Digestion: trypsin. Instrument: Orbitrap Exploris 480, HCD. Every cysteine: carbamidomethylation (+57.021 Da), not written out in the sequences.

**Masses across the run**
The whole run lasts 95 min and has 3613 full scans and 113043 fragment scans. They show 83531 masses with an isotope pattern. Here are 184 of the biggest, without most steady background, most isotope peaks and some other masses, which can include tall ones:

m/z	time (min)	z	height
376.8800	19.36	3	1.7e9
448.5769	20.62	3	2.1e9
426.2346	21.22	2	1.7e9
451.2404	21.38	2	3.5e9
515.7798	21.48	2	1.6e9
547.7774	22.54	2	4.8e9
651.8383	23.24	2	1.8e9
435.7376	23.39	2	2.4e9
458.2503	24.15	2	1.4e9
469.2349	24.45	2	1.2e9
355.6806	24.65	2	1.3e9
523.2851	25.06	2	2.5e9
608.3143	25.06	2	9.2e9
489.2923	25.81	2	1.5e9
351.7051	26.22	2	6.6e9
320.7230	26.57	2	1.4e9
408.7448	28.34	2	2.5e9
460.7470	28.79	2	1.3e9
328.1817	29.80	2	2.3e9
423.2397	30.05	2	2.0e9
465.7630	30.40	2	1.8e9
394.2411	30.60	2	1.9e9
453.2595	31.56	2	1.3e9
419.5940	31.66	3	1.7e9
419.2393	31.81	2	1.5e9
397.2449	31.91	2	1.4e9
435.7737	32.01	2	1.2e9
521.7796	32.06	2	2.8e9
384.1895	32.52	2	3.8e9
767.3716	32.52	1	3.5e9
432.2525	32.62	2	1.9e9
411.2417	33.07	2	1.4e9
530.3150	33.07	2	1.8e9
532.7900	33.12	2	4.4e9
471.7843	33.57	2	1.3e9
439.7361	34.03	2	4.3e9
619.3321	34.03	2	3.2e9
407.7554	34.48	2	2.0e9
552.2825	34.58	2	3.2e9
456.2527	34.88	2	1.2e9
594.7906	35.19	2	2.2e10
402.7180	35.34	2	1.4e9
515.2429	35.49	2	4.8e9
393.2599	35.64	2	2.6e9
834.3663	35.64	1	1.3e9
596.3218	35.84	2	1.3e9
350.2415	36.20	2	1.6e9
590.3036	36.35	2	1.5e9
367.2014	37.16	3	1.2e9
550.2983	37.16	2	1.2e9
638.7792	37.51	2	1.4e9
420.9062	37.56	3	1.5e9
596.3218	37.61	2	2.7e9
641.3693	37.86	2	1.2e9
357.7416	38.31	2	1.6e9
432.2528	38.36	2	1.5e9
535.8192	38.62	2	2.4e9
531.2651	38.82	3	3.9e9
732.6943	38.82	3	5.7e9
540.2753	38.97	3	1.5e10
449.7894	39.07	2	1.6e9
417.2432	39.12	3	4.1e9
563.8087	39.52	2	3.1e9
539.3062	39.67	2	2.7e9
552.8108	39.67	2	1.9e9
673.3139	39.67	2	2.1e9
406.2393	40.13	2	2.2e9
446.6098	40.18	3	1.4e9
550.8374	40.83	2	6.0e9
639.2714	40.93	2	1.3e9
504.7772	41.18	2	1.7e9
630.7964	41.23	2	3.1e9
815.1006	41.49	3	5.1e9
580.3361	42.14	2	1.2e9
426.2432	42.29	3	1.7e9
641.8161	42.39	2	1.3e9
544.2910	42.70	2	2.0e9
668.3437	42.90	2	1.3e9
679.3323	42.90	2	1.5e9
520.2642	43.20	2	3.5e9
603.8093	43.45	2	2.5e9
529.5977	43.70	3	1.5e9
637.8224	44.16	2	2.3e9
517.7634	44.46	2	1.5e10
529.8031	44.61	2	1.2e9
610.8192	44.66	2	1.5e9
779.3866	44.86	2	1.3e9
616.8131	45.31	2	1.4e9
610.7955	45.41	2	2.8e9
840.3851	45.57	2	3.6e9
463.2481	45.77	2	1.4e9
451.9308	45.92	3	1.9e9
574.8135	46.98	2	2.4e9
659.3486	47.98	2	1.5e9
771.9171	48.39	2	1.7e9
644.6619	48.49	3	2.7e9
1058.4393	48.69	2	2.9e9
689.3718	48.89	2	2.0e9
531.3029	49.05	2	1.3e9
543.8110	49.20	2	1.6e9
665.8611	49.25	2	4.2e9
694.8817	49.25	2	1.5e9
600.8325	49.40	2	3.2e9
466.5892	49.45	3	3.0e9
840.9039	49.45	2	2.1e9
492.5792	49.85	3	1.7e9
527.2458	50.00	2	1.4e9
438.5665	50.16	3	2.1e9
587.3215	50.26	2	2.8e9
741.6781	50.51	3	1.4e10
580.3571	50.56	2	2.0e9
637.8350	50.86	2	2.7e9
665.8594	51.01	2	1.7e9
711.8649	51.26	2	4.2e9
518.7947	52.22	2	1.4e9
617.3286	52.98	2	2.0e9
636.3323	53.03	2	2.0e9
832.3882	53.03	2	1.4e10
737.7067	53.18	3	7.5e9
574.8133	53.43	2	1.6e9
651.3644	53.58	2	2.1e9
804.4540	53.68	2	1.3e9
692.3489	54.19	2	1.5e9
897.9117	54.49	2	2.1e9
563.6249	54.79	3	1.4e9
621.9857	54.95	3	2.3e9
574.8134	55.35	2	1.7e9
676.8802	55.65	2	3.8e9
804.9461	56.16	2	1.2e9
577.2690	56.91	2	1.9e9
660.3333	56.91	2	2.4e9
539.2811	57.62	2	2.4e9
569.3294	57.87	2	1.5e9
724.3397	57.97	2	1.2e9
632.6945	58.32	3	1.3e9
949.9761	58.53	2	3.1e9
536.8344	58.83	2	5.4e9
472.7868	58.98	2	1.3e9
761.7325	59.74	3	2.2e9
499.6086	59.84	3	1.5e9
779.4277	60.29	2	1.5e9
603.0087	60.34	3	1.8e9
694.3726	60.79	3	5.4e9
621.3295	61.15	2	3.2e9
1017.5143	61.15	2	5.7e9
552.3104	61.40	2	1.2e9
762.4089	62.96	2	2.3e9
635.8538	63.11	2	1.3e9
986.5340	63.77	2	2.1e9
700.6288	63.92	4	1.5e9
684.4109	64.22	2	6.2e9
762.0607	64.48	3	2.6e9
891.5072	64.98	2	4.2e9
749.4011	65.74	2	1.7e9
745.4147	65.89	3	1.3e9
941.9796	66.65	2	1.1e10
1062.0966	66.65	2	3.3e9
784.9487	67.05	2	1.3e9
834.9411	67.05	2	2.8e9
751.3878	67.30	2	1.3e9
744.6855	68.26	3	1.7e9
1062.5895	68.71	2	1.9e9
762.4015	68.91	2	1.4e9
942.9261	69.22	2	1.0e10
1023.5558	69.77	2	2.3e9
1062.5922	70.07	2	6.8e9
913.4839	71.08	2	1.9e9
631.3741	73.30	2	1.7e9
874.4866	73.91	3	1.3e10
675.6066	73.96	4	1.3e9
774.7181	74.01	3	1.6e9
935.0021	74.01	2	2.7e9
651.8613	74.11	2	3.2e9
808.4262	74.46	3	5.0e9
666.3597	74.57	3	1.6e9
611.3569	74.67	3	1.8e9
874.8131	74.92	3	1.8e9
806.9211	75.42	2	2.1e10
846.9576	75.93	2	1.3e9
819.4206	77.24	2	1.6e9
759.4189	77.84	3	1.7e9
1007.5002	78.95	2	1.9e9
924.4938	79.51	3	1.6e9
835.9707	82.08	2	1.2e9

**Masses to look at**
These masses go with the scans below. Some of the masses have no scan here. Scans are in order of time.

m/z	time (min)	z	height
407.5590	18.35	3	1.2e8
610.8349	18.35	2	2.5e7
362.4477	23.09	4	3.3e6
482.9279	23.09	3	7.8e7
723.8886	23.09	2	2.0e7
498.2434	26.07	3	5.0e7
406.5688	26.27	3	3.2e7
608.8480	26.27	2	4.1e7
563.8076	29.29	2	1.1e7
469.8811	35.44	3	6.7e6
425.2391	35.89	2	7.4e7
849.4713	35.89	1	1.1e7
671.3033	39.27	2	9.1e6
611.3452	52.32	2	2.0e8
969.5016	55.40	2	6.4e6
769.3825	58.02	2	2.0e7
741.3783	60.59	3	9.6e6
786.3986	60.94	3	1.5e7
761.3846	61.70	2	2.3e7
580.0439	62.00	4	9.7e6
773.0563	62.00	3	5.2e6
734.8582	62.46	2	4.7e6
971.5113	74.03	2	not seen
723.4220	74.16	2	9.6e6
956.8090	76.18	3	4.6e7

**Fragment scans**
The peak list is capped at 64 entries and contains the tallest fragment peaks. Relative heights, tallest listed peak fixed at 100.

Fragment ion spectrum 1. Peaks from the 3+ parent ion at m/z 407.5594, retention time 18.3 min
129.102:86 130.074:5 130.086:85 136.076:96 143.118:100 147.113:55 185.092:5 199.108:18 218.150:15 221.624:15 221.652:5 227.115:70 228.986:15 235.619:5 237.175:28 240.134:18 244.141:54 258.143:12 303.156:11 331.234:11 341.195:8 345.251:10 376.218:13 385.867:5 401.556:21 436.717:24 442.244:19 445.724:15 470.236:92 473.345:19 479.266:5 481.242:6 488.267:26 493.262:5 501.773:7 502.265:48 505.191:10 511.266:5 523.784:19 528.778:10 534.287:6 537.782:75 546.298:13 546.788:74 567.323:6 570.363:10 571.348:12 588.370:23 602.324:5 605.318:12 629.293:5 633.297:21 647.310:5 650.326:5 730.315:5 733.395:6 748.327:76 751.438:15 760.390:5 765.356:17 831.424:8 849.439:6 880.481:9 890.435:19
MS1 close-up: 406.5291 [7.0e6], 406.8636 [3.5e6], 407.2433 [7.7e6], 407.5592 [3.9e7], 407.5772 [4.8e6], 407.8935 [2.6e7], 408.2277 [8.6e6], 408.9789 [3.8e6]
Ions assigned: y1 +K at 147.113, y2 +A at 218.150, y3 +L at 331.234, y4 +K(me) at 473.345, y4 2+ at 237.175, y5 +D at 588.370, y6 +Y at 751.438, y6 2+ at 376.218, y7 +E at 880.481, y9 2+ +RP at 567.323, b2 +SR at 244.141, b3 +P at 341.195, b4 +E at 470.236, b4 2+ at 235.619, b5 +Y at 633.297, b6 +D at 748.327, b7 +K(me) at 890.435, b7 2+ at 445.724, b8 2+ +L at 502.265, b9 2+ +A at 537.782, y1-H2O at 129.102, y1-NH3 at 130.086, y5-H2O at 570.363, y5-NH3 at 571.348, b2-NH3 at 227.115, b6-H2O at 730.315, b7-H2O 2+ at 436.717, b8-H2O 2+ at 493.262, b9-H2O 2+ at 528.778, a4 at 442.244, parent-H2O 3+ at 401.556, internal DK(me) at 258.143, internal PEYD at 505.191, internal PEYDK(me)L at 760.390, imm Y at 136.076
Best match: SRPEYDK(me)LAK (90%)

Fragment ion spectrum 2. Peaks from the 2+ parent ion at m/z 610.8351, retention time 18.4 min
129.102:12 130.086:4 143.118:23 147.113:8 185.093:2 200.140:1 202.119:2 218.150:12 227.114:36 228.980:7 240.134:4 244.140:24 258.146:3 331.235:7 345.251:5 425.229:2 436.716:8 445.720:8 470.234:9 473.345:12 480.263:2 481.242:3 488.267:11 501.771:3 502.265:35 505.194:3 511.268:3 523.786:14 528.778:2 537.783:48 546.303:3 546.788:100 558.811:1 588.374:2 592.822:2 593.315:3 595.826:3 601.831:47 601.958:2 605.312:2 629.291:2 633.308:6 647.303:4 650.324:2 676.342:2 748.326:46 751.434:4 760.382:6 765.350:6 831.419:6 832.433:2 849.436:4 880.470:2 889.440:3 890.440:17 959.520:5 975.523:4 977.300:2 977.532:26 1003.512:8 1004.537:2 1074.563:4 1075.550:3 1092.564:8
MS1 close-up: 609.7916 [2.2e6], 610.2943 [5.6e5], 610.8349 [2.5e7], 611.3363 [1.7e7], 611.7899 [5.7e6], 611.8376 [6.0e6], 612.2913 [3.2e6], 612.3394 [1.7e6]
Same neutral mass as scan 1, in a different charge state and at about the same time. Recurring here: scan 1's b9 2+, y1, y2, y3, y4, y5, y6 and y7.
Ions assigned: y1 +K at 147.113, y2 +A at 218.150, y3 +L at 331.235, y4 +K(me) at 473.345, y5 +D at 588.374, y6 +Y at 751.434, y7 +E at 880.470, y8 +P at 977.532, b2 +SR at 244.140, b4 +PE at 470.234, b5 +Y at 633.308, b6 +D at 748.326, b7 +K(me) at 890.440, b7 2+ at 445.720, b8 +L at 1003.512, b8 2+ at 502.265, b9 +A at 1074.563, b9 2+ at 537.783, y1-H2O at 129.102, y1-NH3 at 130.086, y2-H2O at 200.140, y8-H2O at 959.520, y8-H2O 2+ at 480.263, y9-NH3 2+ at 558.811, b2-NH3 at 227.114, b7-H2O 2+ at 436.716, b9-H2O 2+ at 528.778, a8 at 975.523, parent-H2O 2+ at 601.831, internal DK(me) at 258.146, internal PEYD at 505.194, internal PEYDK(me) at 647.303, internal PEYDK(me)L at 760.382
Best match: SRPEYDK(me)LAK (90%)

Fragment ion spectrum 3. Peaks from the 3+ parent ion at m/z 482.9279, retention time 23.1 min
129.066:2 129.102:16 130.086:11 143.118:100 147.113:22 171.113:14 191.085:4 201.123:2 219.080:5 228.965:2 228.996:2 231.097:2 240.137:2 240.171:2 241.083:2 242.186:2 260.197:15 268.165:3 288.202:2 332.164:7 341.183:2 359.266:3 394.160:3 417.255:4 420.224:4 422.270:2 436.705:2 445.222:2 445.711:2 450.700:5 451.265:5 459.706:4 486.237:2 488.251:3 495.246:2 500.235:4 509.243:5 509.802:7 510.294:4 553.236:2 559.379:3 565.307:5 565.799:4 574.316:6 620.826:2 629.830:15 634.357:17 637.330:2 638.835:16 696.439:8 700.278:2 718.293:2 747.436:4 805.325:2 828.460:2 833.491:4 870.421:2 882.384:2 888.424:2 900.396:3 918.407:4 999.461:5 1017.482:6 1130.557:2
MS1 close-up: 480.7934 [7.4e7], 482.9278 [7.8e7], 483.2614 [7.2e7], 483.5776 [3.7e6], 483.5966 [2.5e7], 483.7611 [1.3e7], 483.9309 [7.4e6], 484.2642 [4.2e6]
Ions assigned: y1 +K at 147.113, y2 +L at 260.197, y3 +V at 359.266, y5 +SL at 559.379, y6 +H at 696.439, y7 +H at 833.491, y7 2+ at 417.255, y10 2+ +EGQ at 574.316, y11 2+ +E at 638.835, b2 +GI at 171.113, y1-H2O at 129.102, y1-NH3 at 130.086, y2-H2O at 242.186, y10-H2O 2+ at 565.307, y10-NH3 2+ at 565.799, y11-H2O 2+ at 629.830, a2 at 143.118, internal SL at 201.123
Best match: GIEEGQHHSLVLK (99%)

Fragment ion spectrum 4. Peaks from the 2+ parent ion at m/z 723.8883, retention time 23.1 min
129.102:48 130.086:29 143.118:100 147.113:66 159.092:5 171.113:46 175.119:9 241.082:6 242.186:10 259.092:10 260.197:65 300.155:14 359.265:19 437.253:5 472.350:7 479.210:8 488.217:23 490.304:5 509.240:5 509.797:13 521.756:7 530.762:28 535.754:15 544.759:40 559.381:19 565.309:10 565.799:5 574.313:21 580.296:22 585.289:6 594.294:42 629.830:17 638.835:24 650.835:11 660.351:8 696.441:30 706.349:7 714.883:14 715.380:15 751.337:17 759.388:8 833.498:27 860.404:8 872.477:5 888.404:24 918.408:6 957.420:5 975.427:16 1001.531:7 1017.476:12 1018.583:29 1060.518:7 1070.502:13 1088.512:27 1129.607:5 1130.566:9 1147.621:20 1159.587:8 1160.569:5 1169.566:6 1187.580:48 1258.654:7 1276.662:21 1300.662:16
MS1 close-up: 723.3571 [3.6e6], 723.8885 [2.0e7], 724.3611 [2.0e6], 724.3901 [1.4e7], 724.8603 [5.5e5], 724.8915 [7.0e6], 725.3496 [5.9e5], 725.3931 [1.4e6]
Same neutral mass as scan 3, at another charge and at about the same time. Recurring here: that scan's y1, y2, y3, y5, y6, y7, y10 2+ and y11 2+.
Ions assigned: y1 +K at 147.113, y2 +L at 260.197, y3 +V at 359.265, y4 +L at 472.350, y5 +S at 559.381, y6 +H at 696.441, y7 +H at 833.498, y9 +GQ at 1018.583, y9 2+ at 509.797, y10 +E at 1147.621, y10 2+ at 574.313, y11 +E at 1276.662, y11 2+ at 638.835, b2 +GI at 171.113, b3 +E at 300.155, b7 at 751.337, b9 +HS at 975.427, b9 2+ at 488.217, b10 +L at 1088.512, b10 2+ at 544.759, b11 +V at 1187.580, b11 2+ at 594.294, b12 +L at 1300.662, b12 2+ at 650.835, y1-H2O at 129.102, y1-NH3 at 130.086, y2-H2O at 242.186, y10-H2O at 1129.607, y10-H2O 2+ at 565.309, y10-NH3 2+ at 565.799, y11-H2O at 1258.654, y11-H2O 2+ at 629.830, b9-H2O at 957.420, b9-H2O 2+ at 479.210, b10-H2O at 1070.502, b10-H2O 2+ at 535.754, b11-H2O at 1169.566, b11-H2O 2+ at 585.289, a2 at 143.118, a10 at 1060.518, a11 at 1159.587, parent-H2O 2+ at 714.883, parent-NH3 2+ at 715.380, internal EE-H2O at 241.082, internal EE at 259.092, internal HSLV at 437.253
Best match: GIEEGQHHSLVLK (99%)

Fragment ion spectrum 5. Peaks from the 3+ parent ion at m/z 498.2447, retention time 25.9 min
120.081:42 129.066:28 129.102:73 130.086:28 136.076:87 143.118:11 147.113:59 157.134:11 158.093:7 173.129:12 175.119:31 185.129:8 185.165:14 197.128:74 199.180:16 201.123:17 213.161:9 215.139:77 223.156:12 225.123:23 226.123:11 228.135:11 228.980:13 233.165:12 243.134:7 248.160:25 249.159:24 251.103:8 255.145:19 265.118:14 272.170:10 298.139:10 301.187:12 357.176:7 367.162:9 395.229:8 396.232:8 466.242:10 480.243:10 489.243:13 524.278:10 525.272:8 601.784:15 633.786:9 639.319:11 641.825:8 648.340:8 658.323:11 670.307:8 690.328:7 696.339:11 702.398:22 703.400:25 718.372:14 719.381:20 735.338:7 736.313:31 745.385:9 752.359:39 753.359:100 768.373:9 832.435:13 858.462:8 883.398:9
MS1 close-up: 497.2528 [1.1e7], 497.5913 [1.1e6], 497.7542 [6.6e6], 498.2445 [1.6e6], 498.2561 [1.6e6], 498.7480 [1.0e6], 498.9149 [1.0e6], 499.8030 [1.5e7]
Ions assigned: y1 +R at 175.119, y4 +QEG at 489.243, y10 2+ at 633.786, y11 2+ +I at 690.328, y1-NH3 at 158.093, y6-H2O 2+ at 367.162, y10-CH4SO 2+ at 601.784, y11-CH4SO 2+ at 658.323, a2 at 199.180, imm F at 120.081
Best match: LIM(ox)RDPDFQEGR (90%)

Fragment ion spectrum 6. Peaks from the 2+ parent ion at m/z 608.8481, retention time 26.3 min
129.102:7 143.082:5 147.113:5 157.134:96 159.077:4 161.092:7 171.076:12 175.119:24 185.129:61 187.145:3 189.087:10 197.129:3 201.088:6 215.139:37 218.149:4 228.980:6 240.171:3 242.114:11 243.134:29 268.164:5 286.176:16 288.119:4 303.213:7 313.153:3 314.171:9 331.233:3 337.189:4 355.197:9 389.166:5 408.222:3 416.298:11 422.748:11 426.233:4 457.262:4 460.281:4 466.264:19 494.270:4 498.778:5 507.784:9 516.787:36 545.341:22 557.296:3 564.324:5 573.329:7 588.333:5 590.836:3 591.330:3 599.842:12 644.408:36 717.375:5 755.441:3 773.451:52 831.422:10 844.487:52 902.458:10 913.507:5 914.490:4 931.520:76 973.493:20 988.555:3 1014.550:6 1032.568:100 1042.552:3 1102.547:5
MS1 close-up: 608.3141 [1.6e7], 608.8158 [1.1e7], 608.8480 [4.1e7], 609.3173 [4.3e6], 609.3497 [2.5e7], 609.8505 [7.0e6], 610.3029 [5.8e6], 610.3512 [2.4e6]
Ions assigned: y1 +R at 175.119, y2 +K at 303.213, y3 +I at 416.298, y4 +E at 545.341, y5 +V at 644.408, y6 +E at 773.451, y7 +A at 844.487, y7 2+ at 422.748, y8 +S at 931.520, y8 2+ at 466.264, y9 +T at 1032.568, y9 2+ at 516.787, y10 2+ +L at 573.329, b2 +AL at 185.129, b3 +T at 286.176, b9 at 914.490, y6-H2O at 755.441, y8-H2O at 913.507, y8-H2O 2+ at 457.262, y9-H2O at 1014.550, y9-H2O 2+ at 507.784, y10-H2O 2+ at 564.324, b3-H2O at 268.164, b4-H2O at 355.197, b5-H2O at 426.233, a2 at 157.134, parent-H2O 2+ at 599.842, internal SA at 159.077, internal TS-CO at 161.092, internal TS-H2O at 171.076, internal LT-CO at 187.145, internal TS at 189.087, internal LT-H2O at 197.129, internal AE at 201.088, internal LT at 215.139, internal EI at 243.134, internal SAE at 288.119, internal TSAE at 389.166
Best match: ALTSAEVEIKR (99%)

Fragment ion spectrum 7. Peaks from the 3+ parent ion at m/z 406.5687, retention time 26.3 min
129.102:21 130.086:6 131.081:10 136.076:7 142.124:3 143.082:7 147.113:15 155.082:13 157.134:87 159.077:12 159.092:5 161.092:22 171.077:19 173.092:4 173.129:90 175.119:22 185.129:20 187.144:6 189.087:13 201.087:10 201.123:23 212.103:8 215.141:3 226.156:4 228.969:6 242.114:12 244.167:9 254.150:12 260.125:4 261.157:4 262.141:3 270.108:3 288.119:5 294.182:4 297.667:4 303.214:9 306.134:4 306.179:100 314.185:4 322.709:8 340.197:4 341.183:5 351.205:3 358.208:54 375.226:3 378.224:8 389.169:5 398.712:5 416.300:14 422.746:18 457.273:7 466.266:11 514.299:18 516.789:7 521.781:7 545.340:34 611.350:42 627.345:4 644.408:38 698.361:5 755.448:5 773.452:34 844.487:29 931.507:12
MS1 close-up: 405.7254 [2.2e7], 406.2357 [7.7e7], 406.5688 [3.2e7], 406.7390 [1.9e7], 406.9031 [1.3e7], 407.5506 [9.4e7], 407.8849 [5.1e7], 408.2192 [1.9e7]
Ions assigned: y1 +R at 175.119, y2 +K at 303.214, y3 +I at 416.300, y4 +E at 545.340, y5 +V at 644.408, y5 2+ at 322.709, y6 +E at 773.452, y7 +A at 844.487, y7 2+ at 422.746, y8 2+ +S at 466.266, y9 2+ +T at 516.789, b2 +AL at 185.129, y6-H2O at 755.448, y6-H2O 2+ at 378.224, a2 at 157.134, internal TSA-H2O at 242.114, internal TSA at 260.125, internal SAE-H2O at 270.108, internal SAE at 288.119, internal TSAE at 389.169
Best match: ALTSAEVEIKR with an M+1 precursor (99%)

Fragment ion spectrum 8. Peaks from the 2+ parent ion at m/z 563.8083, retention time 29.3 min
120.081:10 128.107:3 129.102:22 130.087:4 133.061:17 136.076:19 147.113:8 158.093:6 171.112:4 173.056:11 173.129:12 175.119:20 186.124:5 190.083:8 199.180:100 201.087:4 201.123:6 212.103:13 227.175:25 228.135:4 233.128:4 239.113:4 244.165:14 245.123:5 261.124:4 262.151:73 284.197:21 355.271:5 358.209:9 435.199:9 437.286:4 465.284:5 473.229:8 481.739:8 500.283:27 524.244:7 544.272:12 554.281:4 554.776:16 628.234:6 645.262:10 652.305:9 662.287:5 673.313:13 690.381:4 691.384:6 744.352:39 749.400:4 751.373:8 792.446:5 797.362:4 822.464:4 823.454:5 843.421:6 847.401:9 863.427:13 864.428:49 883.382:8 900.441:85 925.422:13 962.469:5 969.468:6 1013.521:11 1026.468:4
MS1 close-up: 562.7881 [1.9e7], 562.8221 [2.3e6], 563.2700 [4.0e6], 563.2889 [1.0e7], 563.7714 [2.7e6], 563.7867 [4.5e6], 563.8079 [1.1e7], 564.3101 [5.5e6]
Ions assigned: y1 +K at 147.113, y2 +P at 244.165, y3 +N at 358.209, y5 +AD at 544.272, y6 +E at 673.313, y7 +A at 744.352, y8 +V at 843.421, y9 +G at 900.441, y10 +I at 1013.521, b2 +II at 227.175, b3 +G at 284.197, y1-H2O at 129.102, y1-NH3 at 130.087, a2 at 199.180, internal IG at 171.112, internal AE at 201.087, internal NP at 212.103, internal GVA at 228.135
Best match: IIGVAEADNPK (99%)

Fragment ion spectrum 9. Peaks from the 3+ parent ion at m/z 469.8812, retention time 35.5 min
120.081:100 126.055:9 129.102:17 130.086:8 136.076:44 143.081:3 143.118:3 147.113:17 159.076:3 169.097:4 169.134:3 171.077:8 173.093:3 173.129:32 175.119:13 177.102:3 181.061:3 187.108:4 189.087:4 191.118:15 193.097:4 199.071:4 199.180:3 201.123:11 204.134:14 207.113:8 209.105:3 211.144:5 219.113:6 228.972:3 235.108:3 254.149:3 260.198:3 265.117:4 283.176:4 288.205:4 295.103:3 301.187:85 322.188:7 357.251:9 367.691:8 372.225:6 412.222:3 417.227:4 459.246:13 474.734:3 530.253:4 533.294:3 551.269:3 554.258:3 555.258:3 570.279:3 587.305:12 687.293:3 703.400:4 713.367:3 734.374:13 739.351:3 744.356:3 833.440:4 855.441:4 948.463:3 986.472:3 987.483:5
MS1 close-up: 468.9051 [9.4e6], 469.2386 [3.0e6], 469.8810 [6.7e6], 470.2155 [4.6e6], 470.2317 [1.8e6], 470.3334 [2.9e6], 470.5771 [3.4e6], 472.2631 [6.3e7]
Ions assigned: y1 +R at 175.119, y2 +F at 322.188, y3 +H at 459.246, y4 +Q at 587.305, y5 +F at 734.374, y5 2+ at 367.691, y6 +V at 833.440, y6 2+ at 417.227, y7 +D at 948.463, y7 2+ at 474.734, y4-NH3 at 570.279, y8-H2O 2+ at 530.253, b2-H2O at 199.071, a2 at 189.087, imm F at 120.081
Best match: ESNEDVFQHFR (99%)

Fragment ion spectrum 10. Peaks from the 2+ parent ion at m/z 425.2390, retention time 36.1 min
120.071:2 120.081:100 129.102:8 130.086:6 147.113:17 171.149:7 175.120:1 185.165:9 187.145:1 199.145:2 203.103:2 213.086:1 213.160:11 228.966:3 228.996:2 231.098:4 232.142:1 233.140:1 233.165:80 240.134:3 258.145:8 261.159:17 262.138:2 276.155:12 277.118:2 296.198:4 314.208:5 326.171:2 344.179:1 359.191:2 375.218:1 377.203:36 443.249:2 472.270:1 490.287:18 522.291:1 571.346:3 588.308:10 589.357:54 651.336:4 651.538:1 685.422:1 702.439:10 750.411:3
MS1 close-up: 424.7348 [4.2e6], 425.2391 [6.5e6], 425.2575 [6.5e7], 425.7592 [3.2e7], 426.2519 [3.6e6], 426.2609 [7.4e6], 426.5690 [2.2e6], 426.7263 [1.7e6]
Ions assigned: y1 +K at 147.113, y2 +D at 262.138, y3 +L at 375.218, y4 +F at 522.291, y5 +E at 651.336, y5 2+ at 326.171, y6 +V at 750.411, b2 +VV at 199.145, y1-H2O at 129.102, y1-NH3 at 130.086, a2 at 171.149, imm F at 120.081
Best match: VVEFLDK (90%)

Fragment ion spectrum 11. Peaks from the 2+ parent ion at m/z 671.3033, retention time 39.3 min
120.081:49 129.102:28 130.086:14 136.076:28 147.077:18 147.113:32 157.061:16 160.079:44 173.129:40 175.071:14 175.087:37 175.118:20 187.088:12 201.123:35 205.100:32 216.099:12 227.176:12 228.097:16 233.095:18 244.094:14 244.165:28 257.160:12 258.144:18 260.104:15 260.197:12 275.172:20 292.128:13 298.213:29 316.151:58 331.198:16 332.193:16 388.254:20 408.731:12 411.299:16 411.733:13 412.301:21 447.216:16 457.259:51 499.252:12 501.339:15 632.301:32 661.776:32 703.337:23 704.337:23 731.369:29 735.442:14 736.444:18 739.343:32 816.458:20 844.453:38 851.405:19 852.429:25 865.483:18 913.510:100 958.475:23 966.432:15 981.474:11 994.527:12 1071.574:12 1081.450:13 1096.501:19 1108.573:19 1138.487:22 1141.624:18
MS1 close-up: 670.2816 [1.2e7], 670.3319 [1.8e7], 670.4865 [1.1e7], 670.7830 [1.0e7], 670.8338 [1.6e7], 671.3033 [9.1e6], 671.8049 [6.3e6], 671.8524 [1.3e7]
Ions assigned: y1 +K at 147.113, y2 +P at 244.165, y3 +S at 331.198, y6 +MNY at 739.343, y7 +I at 852.429, y8 +E at 981.474, y9 +D at 1096.501, b2 +SS at 175.071, y1-H2O at 129.102, y1-NH3 at 130.086, b2-H2O at 157.061, b3-H2O at 228.097, a2 at 147.077, imm Y at 136.076
Best match: SSADEIMNYSPK (99%)

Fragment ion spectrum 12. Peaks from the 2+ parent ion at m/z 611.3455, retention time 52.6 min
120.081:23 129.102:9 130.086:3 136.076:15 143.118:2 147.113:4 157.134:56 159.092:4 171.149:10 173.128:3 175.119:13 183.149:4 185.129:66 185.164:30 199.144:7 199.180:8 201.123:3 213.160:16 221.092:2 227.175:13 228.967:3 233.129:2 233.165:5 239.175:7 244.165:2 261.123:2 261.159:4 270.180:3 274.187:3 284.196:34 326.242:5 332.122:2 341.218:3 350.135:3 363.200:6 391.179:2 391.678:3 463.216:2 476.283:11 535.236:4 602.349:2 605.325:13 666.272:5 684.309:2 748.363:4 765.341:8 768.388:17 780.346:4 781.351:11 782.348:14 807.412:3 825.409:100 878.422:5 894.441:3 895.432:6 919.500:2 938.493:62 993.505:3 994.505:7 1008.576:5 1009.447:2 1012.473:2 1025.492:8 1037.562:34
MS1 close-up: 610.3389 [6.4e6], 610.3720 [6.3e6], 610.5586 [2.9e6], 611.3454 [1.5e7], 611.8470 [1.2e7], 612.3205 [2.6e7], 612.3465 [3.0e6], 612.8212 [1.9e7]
Ions assigned: y1 +R at 175.119, y3 +ST at 363.200, y5 +E(me)V at 605.325, y6 +Y at 768.388, y7 +G at 825.409, y8 +L at 938.493, y9 +V at 1037.562, b2 +AI at 185.129, b3 +V at 284.196, a2 at 157.134, internal IV-CO at 185.164, internal IV at 213.160, internal GY at 221.092, internal VLG at 270.180, internal IVL at 326.242, internal GYE(me)V at 463.216, imm Y at 136.076
Best match: AIVLGYE(me)VSTR (45%)

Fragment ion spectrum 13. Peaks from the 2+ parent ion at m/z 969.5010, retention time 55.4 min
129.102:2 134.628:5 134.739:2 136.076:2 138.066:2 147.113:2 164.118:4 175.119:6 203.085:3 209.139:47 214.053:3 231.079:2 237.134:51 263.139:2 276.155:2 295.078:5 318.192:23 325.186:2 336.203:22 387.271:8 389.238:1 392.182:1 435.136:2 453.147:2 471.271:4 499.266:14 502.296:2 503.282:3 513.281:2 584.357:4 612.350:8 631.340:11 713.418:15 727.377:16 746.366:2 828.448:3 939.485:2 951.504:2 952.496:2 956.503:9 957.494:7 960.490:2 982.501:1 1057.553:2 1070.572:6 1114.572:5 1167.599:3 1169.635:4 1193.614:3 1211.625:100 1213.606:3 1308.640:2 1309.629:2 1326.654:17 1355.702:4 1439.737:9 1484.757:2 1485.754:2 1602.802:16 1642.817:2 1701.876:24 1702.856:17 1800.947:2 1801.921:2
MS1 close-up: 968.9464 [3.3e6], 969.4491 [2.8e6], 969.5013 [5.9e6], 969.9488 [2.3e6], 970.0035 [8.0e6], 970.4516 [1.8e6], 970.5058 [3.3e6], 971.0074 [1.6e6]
Ions assigned: -
Best match: no peptide assigned

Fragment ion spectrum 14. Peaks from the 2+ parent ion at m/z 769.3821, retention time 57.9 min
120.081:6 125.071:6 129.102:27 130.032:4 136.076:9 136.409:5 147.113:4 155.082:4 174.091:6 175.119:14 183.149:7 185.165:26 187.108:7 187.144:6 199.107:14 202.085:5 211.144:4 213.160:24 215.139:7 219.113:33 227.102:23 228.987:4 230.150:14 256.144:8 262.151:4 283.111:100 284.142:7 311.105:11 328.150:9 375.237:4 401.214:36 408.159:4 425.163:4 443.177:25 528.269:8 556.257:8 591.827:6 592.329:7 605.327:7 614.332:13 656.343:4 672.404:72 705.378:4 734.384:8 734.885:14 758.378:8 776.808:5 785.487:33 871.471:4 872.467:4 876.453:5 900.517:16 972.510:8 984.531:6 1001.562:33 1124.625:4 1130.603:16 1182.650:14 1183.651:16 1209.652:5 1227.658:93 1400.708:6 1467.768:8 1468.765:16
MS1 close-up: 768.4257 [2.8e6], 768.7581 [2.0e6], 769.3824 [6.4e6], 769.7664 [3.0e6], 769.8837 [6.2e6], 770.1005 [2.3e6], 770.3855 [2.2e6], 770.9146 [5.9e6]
Ions assigned: y1 +R at 175.119, y2 +S at 262.151, y3 +L at 375.237, y6 +PSI at 672.404, y7 +I at 785.487, y8 +D at 900.517, y9 +T at 1001.562, y10 +E at 1130.603, y11 +P at 1227.658, y11 2+ at 614.332, b2 +M(ox)Y at 311.105, b3 +P at 408.159, y9-NH3 at 984.531, y11-H2O at 1209.652, y11-H2O 2+ at 605.327, a2 at 283.111, internal IP-CO at 183.149, internal PE-CO at 199.107, internal IP at 211.144, internal PE at 227.102, internal PET at 328.150, internal PETD at 443.177, internal PETDI at 556.257, imm Y at 136.076
Best match: M(ox)YPETDIPSILSR (99%)

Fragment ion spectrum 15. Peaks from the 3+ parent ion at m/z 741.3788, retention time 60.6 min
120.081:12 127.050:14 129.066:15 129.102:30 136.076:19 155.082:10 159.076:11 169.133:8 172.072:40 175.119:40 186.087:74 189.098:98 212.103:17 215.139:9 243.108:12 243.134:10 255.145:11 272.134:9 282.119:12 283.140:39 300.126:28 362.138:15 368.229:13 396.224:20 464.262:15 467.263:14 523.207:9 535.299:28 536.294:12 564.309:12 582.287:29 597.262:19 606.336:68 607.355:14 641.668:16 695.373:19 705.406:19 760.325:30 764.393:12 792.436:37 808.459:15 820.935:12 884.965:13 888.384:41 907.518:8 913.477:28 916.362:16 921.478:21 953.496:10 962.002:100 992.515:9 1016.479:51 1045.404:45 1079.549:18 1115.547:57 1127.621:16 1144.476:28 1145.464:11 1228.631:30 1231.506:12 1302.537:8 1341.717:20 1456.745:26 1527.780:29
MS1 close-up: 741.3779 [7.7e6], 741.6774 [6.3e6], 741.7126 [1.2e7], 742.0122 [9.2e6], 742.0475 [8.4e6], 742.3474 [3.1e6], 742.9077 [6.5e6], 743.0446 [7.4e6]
Ions assigned: y1 +R at 175.119, y5 at 597.262, y6 +Y at 760.325, y7 +Q at 888.384, y8 +K at 1016.479, y9 +V at 1115.547, y10 +I at 1228.631, y11 +L at 1341.717, y12 +D at 1456.745, y13 +A at 1527.780, y13 2+ at 764.393, y14 2+ +L at 820.935, y16 2+ +GA at 884.965, y17 2+ +G at 913.477, y18 2+ +P at 962.002, b3 +GGG at 172.072, b4 +Q at 300.126, y2-H2O at 272.134, y18-NH3 2+ at 953.496, b4-H2O at 282.119, internal GA at 129.066, internal PG at 155.082, internal GQ at 186.087, internal PGG at 212.103, internal GGQ at 243.108, internal GQP at 283.140, internal PGGAL at 396.224, internal PGGALA at 467.263, imm Y at 136.076
Best match: GGGQPGGALADLIVKQYGSYDR (99%)

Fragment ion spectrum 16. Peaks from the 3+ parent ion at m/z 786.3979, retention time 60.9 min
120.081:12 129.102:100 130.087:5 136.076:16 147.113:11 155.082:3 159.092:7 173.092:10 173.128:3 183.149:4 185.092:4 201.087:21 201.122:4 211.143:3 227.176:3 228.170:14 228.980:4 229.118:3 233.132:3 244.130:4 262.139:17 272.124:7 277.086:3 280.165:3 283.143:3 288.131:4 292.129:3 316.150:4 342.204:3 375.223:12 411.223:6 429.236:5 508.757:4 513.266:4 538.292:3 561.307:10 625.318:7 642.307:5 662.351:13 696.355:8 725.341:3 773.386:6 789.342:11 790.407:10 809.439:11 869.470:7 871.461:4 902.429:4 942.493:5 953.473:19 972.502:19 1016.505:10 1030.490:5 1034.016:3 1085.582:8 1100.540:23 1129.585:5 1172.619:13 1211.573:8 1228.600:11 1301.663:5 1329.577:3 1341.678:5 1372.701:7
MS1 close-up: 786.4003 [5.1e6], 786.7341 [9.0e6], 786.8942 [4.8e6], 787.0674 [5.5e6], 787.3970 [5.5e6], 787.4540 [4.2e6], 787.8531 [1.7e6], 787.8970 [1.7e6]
Ions assigned: y1 +K at 147.113, y2 +D at 262.139, y3 +I at 375.223, y4 +W at 561.307, y5 +T at 662.351, y6 +Q at 790.407, y7 +Y at 953.473, y8 +F at 1100.540, y9 +Q at 1228.600, y10 +I at 1341.678, b2 +VK at 228.170, b8 at 869.470, b9 +M(ox) at 1016.505, b9 2+ at 508.757, b10 +I at 1129.585, y1-H2O at 129.102, y1-NH3 at 130.087, y2-H2O at 244.130, y6-NH3 at 773.386, y9-NH3 at 1211.573, b2-NH3 at 211.143, internal SL-CO at 173.128, internal PS at 185.092, internal SL at 201.122, internal ID at 229.118, internal EM(ox) at 277.086, internal YQ at 292.129, internal PSLSQ at 513.266, internal PSLSQE at 642.307, imm F at 120.081, imm Y at 136.076, imm W at 159.092
Best match: VKPSLSQEM(ox)IQFYQTWIDK (99%)

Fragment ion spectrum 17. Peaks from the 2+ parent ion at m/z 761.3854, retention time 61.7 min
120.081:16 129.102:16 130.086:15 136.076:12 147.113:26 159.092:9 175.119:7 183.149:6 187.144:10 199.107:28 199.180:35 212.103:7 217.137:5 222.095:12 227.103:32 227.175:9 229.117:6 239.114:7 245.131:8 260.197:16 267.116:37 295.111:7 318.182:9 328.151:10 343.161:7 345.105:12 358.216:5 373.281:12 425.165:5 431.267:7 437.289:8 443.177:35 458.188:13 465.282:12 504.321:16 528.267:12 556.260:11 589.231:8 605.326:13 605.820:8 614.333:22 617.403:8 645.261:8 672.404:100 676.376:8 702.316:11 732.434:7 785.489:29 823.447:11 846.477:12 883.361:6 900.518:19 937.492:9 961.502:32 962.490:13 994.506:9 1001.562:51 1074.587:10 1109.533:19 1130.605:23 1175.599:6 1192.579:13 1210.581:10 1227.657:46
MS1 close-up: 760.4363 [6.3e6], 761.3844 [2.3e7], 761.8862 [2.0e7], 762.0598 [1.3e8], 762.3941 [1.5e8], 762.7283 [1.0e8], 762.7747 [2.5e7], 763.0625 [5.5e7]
Compared with scan 14, the neutral mass is about 15.99 Da lighter. Shared peaks include that scan's y1, y6, y7, y8, y9, y10, y11 and y11 2+. Moved by the same mass: that scan's b2 to 295.111.
Ions assigned: y1 +R at 175.119, y6 at 672.404, y7 +I at 785.489, y8 +D at 900.518, y9 +T at 1001.562, y10 +E at 1130.605, y11 +P at 1227.657, y11 2+ at 614.333, b2 +MY at 295.111, y11-H2O 2+ at 605.326, y11-NH3 2+ at 605.820, a2 at 267.116, internal PET at 328.151, internal PETD at 443.177, internal PETDI at 556.260, imm Y at 136.076
Best match: MYPETDIPSILSR (99%)
Likely also present: IITHPNFNGNTLDNDIMLIK [z=3] - y1 at 147.113, b2 at 227.175, y2 at 260.197, y3 at 373.281, b4 at 465.282, y4 at 504.321, y5 at 617.403, b6 at 676.376, y6 at 732.434, b7 at 823.447, y7 at 846.477, b8 at 937.492, y8 at 961.502, b9 at 994.506, y9 at 1074.587

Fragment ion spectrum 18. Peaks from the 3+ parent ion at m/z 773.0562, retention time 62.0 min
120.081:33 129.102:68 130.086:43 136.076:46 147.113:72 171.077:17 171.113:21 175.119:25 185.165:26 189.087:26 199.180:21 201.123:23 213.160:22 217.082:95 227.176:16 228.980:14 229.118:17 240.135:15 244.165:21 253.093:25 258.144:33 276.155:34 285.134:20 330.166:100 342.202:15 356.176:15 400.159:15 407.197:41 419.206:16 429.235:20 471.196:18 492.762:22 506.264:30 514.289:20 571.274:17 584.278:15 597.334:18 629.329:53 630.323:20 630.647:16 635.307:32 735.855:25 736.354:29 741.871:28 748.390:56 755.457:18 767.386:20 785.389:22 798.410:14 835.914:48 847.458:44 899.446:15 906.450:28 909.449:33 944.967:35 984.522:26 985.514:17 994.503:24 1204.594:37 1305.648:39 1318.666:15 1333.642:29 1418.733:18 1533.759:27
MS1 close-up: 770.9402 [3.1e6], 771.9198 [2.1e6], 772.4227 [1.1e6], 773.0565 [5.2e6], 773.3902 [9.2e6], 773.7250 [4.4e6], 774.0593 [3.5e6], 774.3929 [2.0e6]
Ions assigned: y1 +K at 147.113, y2 +E at 276.155, y3 +M at 407.197, y4 +V at 506.264, y5 +E at 635.307, y6 +I at 748.390, y7 +V at 847.458, y8 +H at 984.522, y8 2+ at 492.762, y10 +GY at 1204.594, y11 +T at 1305.648, y12 +L at 1418.733, y13 +D at 1533.759, y13 2+ at 767.386, y14 2+ +H at 835.914, y15 2+ +F at 909.449, y16 2+ +A at 944.967, y17 2+ +V at 994.503, b2 +TD at 217.082, b3 +I at 330.166, b4 +V at 429.235, b12 at 1333.642, b13 2+ +H at 735.855, b14 2+ +V at 785.389, b16 2+ +IE at 906.450, y1-H2O at 129.102, y1-NH3 at 130.086, y2-H2O at 258.144, b6-H2O at 629.329, a2 at 189.087, internal VA at 171.113, internal IV-CO at 185.165, internal DI-CO at 201.123, internal IV at 213.160, internal DI at 229.118, internal HD at 253.093, internal FH at 285.134, internal VIE at 342.202, internal FHD at 400.159, internal AFHD at 471.196, imm F at 120.081, imm Y at 136.076, b13 2+ 13C at 736.354
Best match: TDIVAFHDLTGYHVIEVMEK (99%)

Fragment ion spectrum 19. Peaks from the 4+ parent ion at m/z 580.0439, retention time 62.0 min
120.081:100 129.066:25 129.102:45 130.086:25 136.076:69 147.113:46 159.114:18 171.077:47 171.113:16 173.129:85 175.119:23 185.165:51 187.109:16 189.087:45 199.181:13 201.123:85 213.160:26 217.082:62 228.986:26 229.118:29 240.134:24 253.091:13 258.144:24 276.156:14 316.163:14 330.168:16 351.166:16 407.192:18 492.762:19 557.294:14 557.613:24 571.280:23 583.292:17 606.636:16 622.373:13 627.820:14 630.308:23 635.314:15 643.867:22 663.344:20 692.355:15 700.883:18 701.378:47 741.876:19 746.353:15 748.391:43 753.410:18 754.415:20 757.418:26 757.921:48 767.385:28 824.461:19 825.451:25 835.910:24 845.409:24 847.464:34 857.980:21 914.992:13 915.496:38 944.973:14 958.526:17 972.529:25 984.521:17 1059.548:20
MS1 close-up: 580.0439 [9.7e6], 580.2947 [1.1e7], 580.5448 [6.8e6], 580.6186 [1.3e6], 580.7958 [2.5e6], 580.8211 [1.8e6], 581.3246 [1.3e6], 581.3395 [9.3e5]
Same neutral mass as scan 18, at another charge and at about the same time. Recurring here: scan 18's y5, y6, y7, y8, y8 2+, y13 2+, y14 2+ and y16 2+.
Ions assigned: y1 +K at 147.113, y2 +E at 276.156, y3 +M at 407.192, y5 +EV at 635.314, y6 +I at 748.391, y7 +V at 847.464, y8 +H at 984.521, y8 2+ at 492.762, y13 2+ at 767.385, y14 2+ +H at 835.910, y14 3+ at 557.613, y15 3+ +F at 606.636, y16 2+ +A at 944.973, y16 3+ at 630.308, y17 3+ +V at 663.344, b2 +TD at 217.082, b3 +I at 330.168, y1-H2O at 129.102, y1-NH3 at 130.086, y2-H2O at 258.144, a2 at 189.087, imm F at 120.081, imm Y at 136.076
Best match: TDIVAFHDLTGYHVIEVMEK (99%)

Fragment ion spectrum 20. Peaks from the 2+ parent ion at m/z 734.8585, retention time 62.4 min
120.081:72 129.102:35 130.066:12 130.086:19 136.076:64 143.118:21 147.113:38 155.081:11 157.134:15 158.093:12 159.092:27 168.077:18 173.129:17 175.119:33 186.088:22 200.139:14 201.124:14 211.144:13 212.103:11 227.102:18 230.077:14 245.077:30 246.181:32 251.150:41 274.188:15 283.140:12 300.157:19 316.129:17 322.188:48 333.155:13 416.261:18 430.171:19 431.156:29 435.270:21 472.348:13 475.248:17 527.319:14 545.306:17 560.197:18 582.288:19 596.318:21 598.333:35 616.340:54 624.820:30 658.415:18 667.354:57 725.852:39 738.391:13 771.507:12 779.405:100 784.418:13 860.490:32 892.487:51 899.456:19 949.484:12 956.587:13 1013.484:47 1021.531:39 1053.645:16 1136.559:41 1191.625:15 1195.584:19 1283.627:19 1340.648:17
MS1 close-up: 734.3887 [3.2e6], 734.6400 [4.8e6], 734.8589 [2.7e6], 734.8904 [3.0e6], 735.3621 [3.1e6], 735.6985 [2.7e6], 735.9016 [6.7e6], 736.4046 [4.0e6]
Ions assigned: y1 +R at 175.119, y3 +LQ at 416.261, y4 +E at 545.306, y5 +A at 616.340, y6 +Y at 779.405, y7 +L at 892.487, y8 +E at 1021.531, y9 +D at 1136.559, y10 +F at 1283.627, y11 +G at 1340.648, b2 +QG at 186.088, b3 +F at 333.155, y5-H2O at 598.333, b2-H2O at 168.077, b3-NH3 at 316.129, b4-H2O at 430.171, b4-NH3 at 431.156, b5-NH3 at 560.197, a2 at 158.093, parent-H2O 2+ at 725.852, internal DE at 245.077, imm F at 120.081, imm Y at 136.076
Best match: QGFDELYAELQR (99%)

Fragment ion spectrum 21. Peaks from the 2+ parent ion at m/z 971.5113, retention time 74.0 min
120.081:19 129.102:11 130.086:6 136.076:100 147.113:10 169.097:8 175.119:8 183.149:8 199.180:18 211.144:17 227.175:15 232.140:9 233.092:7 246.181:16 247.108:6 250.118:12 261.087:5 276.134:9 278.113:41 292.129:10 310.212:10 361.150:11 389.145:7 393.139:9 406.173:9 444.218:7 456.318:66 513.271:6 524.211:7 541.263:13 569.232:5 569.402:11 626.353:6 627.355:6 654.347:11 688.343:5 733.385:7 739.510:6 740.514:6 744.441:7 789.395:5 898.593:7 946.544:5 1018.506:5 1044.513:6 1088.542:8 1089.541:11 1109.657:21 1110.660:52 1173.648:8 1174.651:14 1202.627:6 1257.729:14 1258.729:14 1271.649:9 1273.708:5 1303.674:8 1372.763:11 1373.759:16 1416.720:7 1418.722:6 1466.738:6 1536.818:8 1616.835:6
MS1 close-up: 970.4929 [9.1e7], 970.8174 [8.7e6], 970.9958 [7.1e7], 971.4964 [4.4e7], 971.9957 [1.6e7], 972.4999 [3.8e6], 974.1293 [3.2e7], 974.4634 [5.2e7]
Ions assigned: y1 +K at 147.113, y6 at 688.343, y9 +NLE at 1044.513, y12 +GGI at 1271.649, y13 +F at 1418.722, b2 +LL at 227.175, y1-H2O at 129.102, y1-NH3 at 130.086, a2 at 199.180, imm F at 120.081
Best match: LLEPAFGGINLEDIESPK (90%)
Likely also present: GAYNYDFPDSAGLLPLVK [z=2] - y2 at 246.181, b3 at 292.129, b4 at 406.173, y4 at 456.318, b5 at 569.232, y5 at 569.402, y7 at 739.510, y11 at 1109.657

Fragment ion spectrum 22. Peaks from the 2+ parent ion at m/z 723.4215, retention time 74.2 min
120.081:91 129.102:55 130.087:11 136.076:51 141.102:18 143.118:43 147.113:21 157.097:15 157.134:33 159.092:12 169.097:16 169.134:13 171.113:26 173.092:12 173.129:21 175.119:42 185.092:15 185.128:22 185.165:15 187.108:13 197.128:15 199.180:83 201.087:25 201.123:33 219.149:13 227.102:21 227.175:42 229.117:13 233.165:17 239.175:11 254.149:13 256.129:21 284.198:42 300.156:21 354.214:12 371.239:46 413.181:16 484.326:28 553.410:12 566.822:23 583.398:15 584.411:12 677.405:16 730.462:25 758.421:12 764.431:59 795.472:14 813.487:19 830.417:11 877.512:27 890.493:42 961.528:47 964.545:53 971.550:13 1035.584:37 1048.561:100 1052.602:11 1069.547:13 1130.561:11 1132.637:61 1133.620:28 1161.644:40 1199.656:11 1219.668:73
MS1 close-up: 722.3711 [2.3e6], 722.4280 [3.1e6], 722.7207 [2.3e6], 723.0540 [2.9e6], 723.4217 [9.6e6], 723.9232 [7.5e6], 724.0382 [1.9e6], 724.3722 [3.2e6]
Ions assigned: y1 +R at 175.119, y3 +PV at 371.239, y4 +L at 484.326, y5 +V at 583.398, y6 +F at 730.462, y7 +C at 890.493, y9 +SA at 1048.561, y10 +L at 1161.644, b2 +LG at 171.113, b3 +I at 284.198, b9 at 961.528, y3-NH3 at 354.214, a2 at 143.118, imm F at 120.081
Best match: LGILSACFVLPVR with an M+1 precursor (99%)

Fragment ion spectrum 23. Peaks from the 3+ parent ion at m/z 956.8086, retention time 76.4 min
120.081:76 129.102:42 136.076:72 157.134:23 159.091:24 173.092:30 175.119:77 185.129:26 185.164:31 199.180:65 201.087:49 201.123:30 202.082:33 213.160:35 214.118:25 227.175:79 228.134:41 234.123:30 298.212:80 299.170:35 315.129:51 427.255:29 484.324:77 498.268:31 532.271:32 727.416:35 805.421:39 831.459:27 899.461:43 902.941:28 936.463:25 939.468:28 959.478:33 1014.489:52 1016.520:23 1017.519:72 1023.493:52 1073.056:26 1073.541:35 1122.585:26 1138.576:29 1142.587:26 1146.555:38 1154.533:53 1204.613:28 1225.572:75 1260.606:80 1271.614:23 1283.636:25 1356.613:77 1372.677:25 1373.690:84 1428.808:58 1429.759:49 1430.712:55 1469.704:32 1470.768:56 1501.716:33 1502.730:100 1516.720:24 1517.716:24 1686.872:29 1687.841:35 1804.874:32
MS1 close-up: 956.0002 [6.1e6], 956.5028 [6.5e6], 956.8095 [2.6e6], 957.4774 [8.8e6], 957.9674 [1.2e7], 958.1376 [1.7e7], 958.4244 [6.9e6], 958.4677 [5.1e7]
Ions assigned: y1 +R at 175.119, y5 at 727.416, y7 +GD at 899.461, y8 +D at 1014.489, y9 +K at 1142.587, y10 +Q(deam) at 1271.614, y11 +T at 1372.677, y12 +E at 1501.716, y15 +GFV at 1804.874, y15 2+ at 902.941, y16 2+ +L at 959.478, y18 2+ +NL at 1073.056, y19 2+ +V at 1122.585, b2 +AE at 201.087, b3 +N at 315.129, a2 at 173.092, imm F at 120.081, imm Y at 136.076
Best match: AENFYVNLLGFVETQ(deam)KDGDYLYLR (98%)

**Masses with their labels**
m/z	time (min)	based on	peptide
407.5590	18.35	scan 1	SRPEYDK(me)LAK
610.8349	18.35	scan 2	SRPEYDK(me)LAK
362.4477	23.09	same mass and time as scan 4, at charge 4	GIEEGQHHSLVLK
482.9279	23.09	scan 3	GIEEGQHHSLVLK
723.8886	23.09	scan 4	GIEEGQHHSLVLK
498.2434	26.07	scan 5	LIM(ox)RDPDFQEGR
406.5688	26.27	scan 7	ALTSAEVEIKR with an M+1 precursor
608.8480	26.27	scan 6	ALTSAEVEIKR
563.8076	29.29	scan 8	IIGVAEADNPK
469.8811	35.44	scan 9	ESNEDVFQHFR
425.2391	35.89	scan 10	VVEFLDK
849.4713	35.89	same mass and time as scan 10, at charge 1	VVEFLDK
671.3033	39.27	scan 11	SSADEIMNYSPK
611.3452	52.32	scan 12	AIVLGYE(me)VSTR (only a guess)
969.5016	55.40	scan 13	no label
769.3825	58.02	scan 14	M(ox)YPETDIPSILSR
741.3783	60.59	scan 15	GGGQPGGALADLIVKQYGSYDR
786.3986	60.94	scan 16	VKPSLSQEM(ox)IQFYQTWIDK
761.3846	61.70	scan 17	MYPETDIPSILSR
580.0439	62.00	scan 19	TDIVAFHDLTGYHVIEVMEK
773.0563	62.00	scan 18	TDIVAFHDLTGYHVIEVMEK
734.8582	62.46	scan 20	QGFDELYAELQR
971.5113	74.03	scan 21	LLEPAFGGINLEDIESPK
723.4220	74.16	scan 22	LGILSACFVLPVR with an M+1 precursor
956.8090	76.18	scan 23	AENFYVNLLGFVETQ(deam)KDGDYLYLR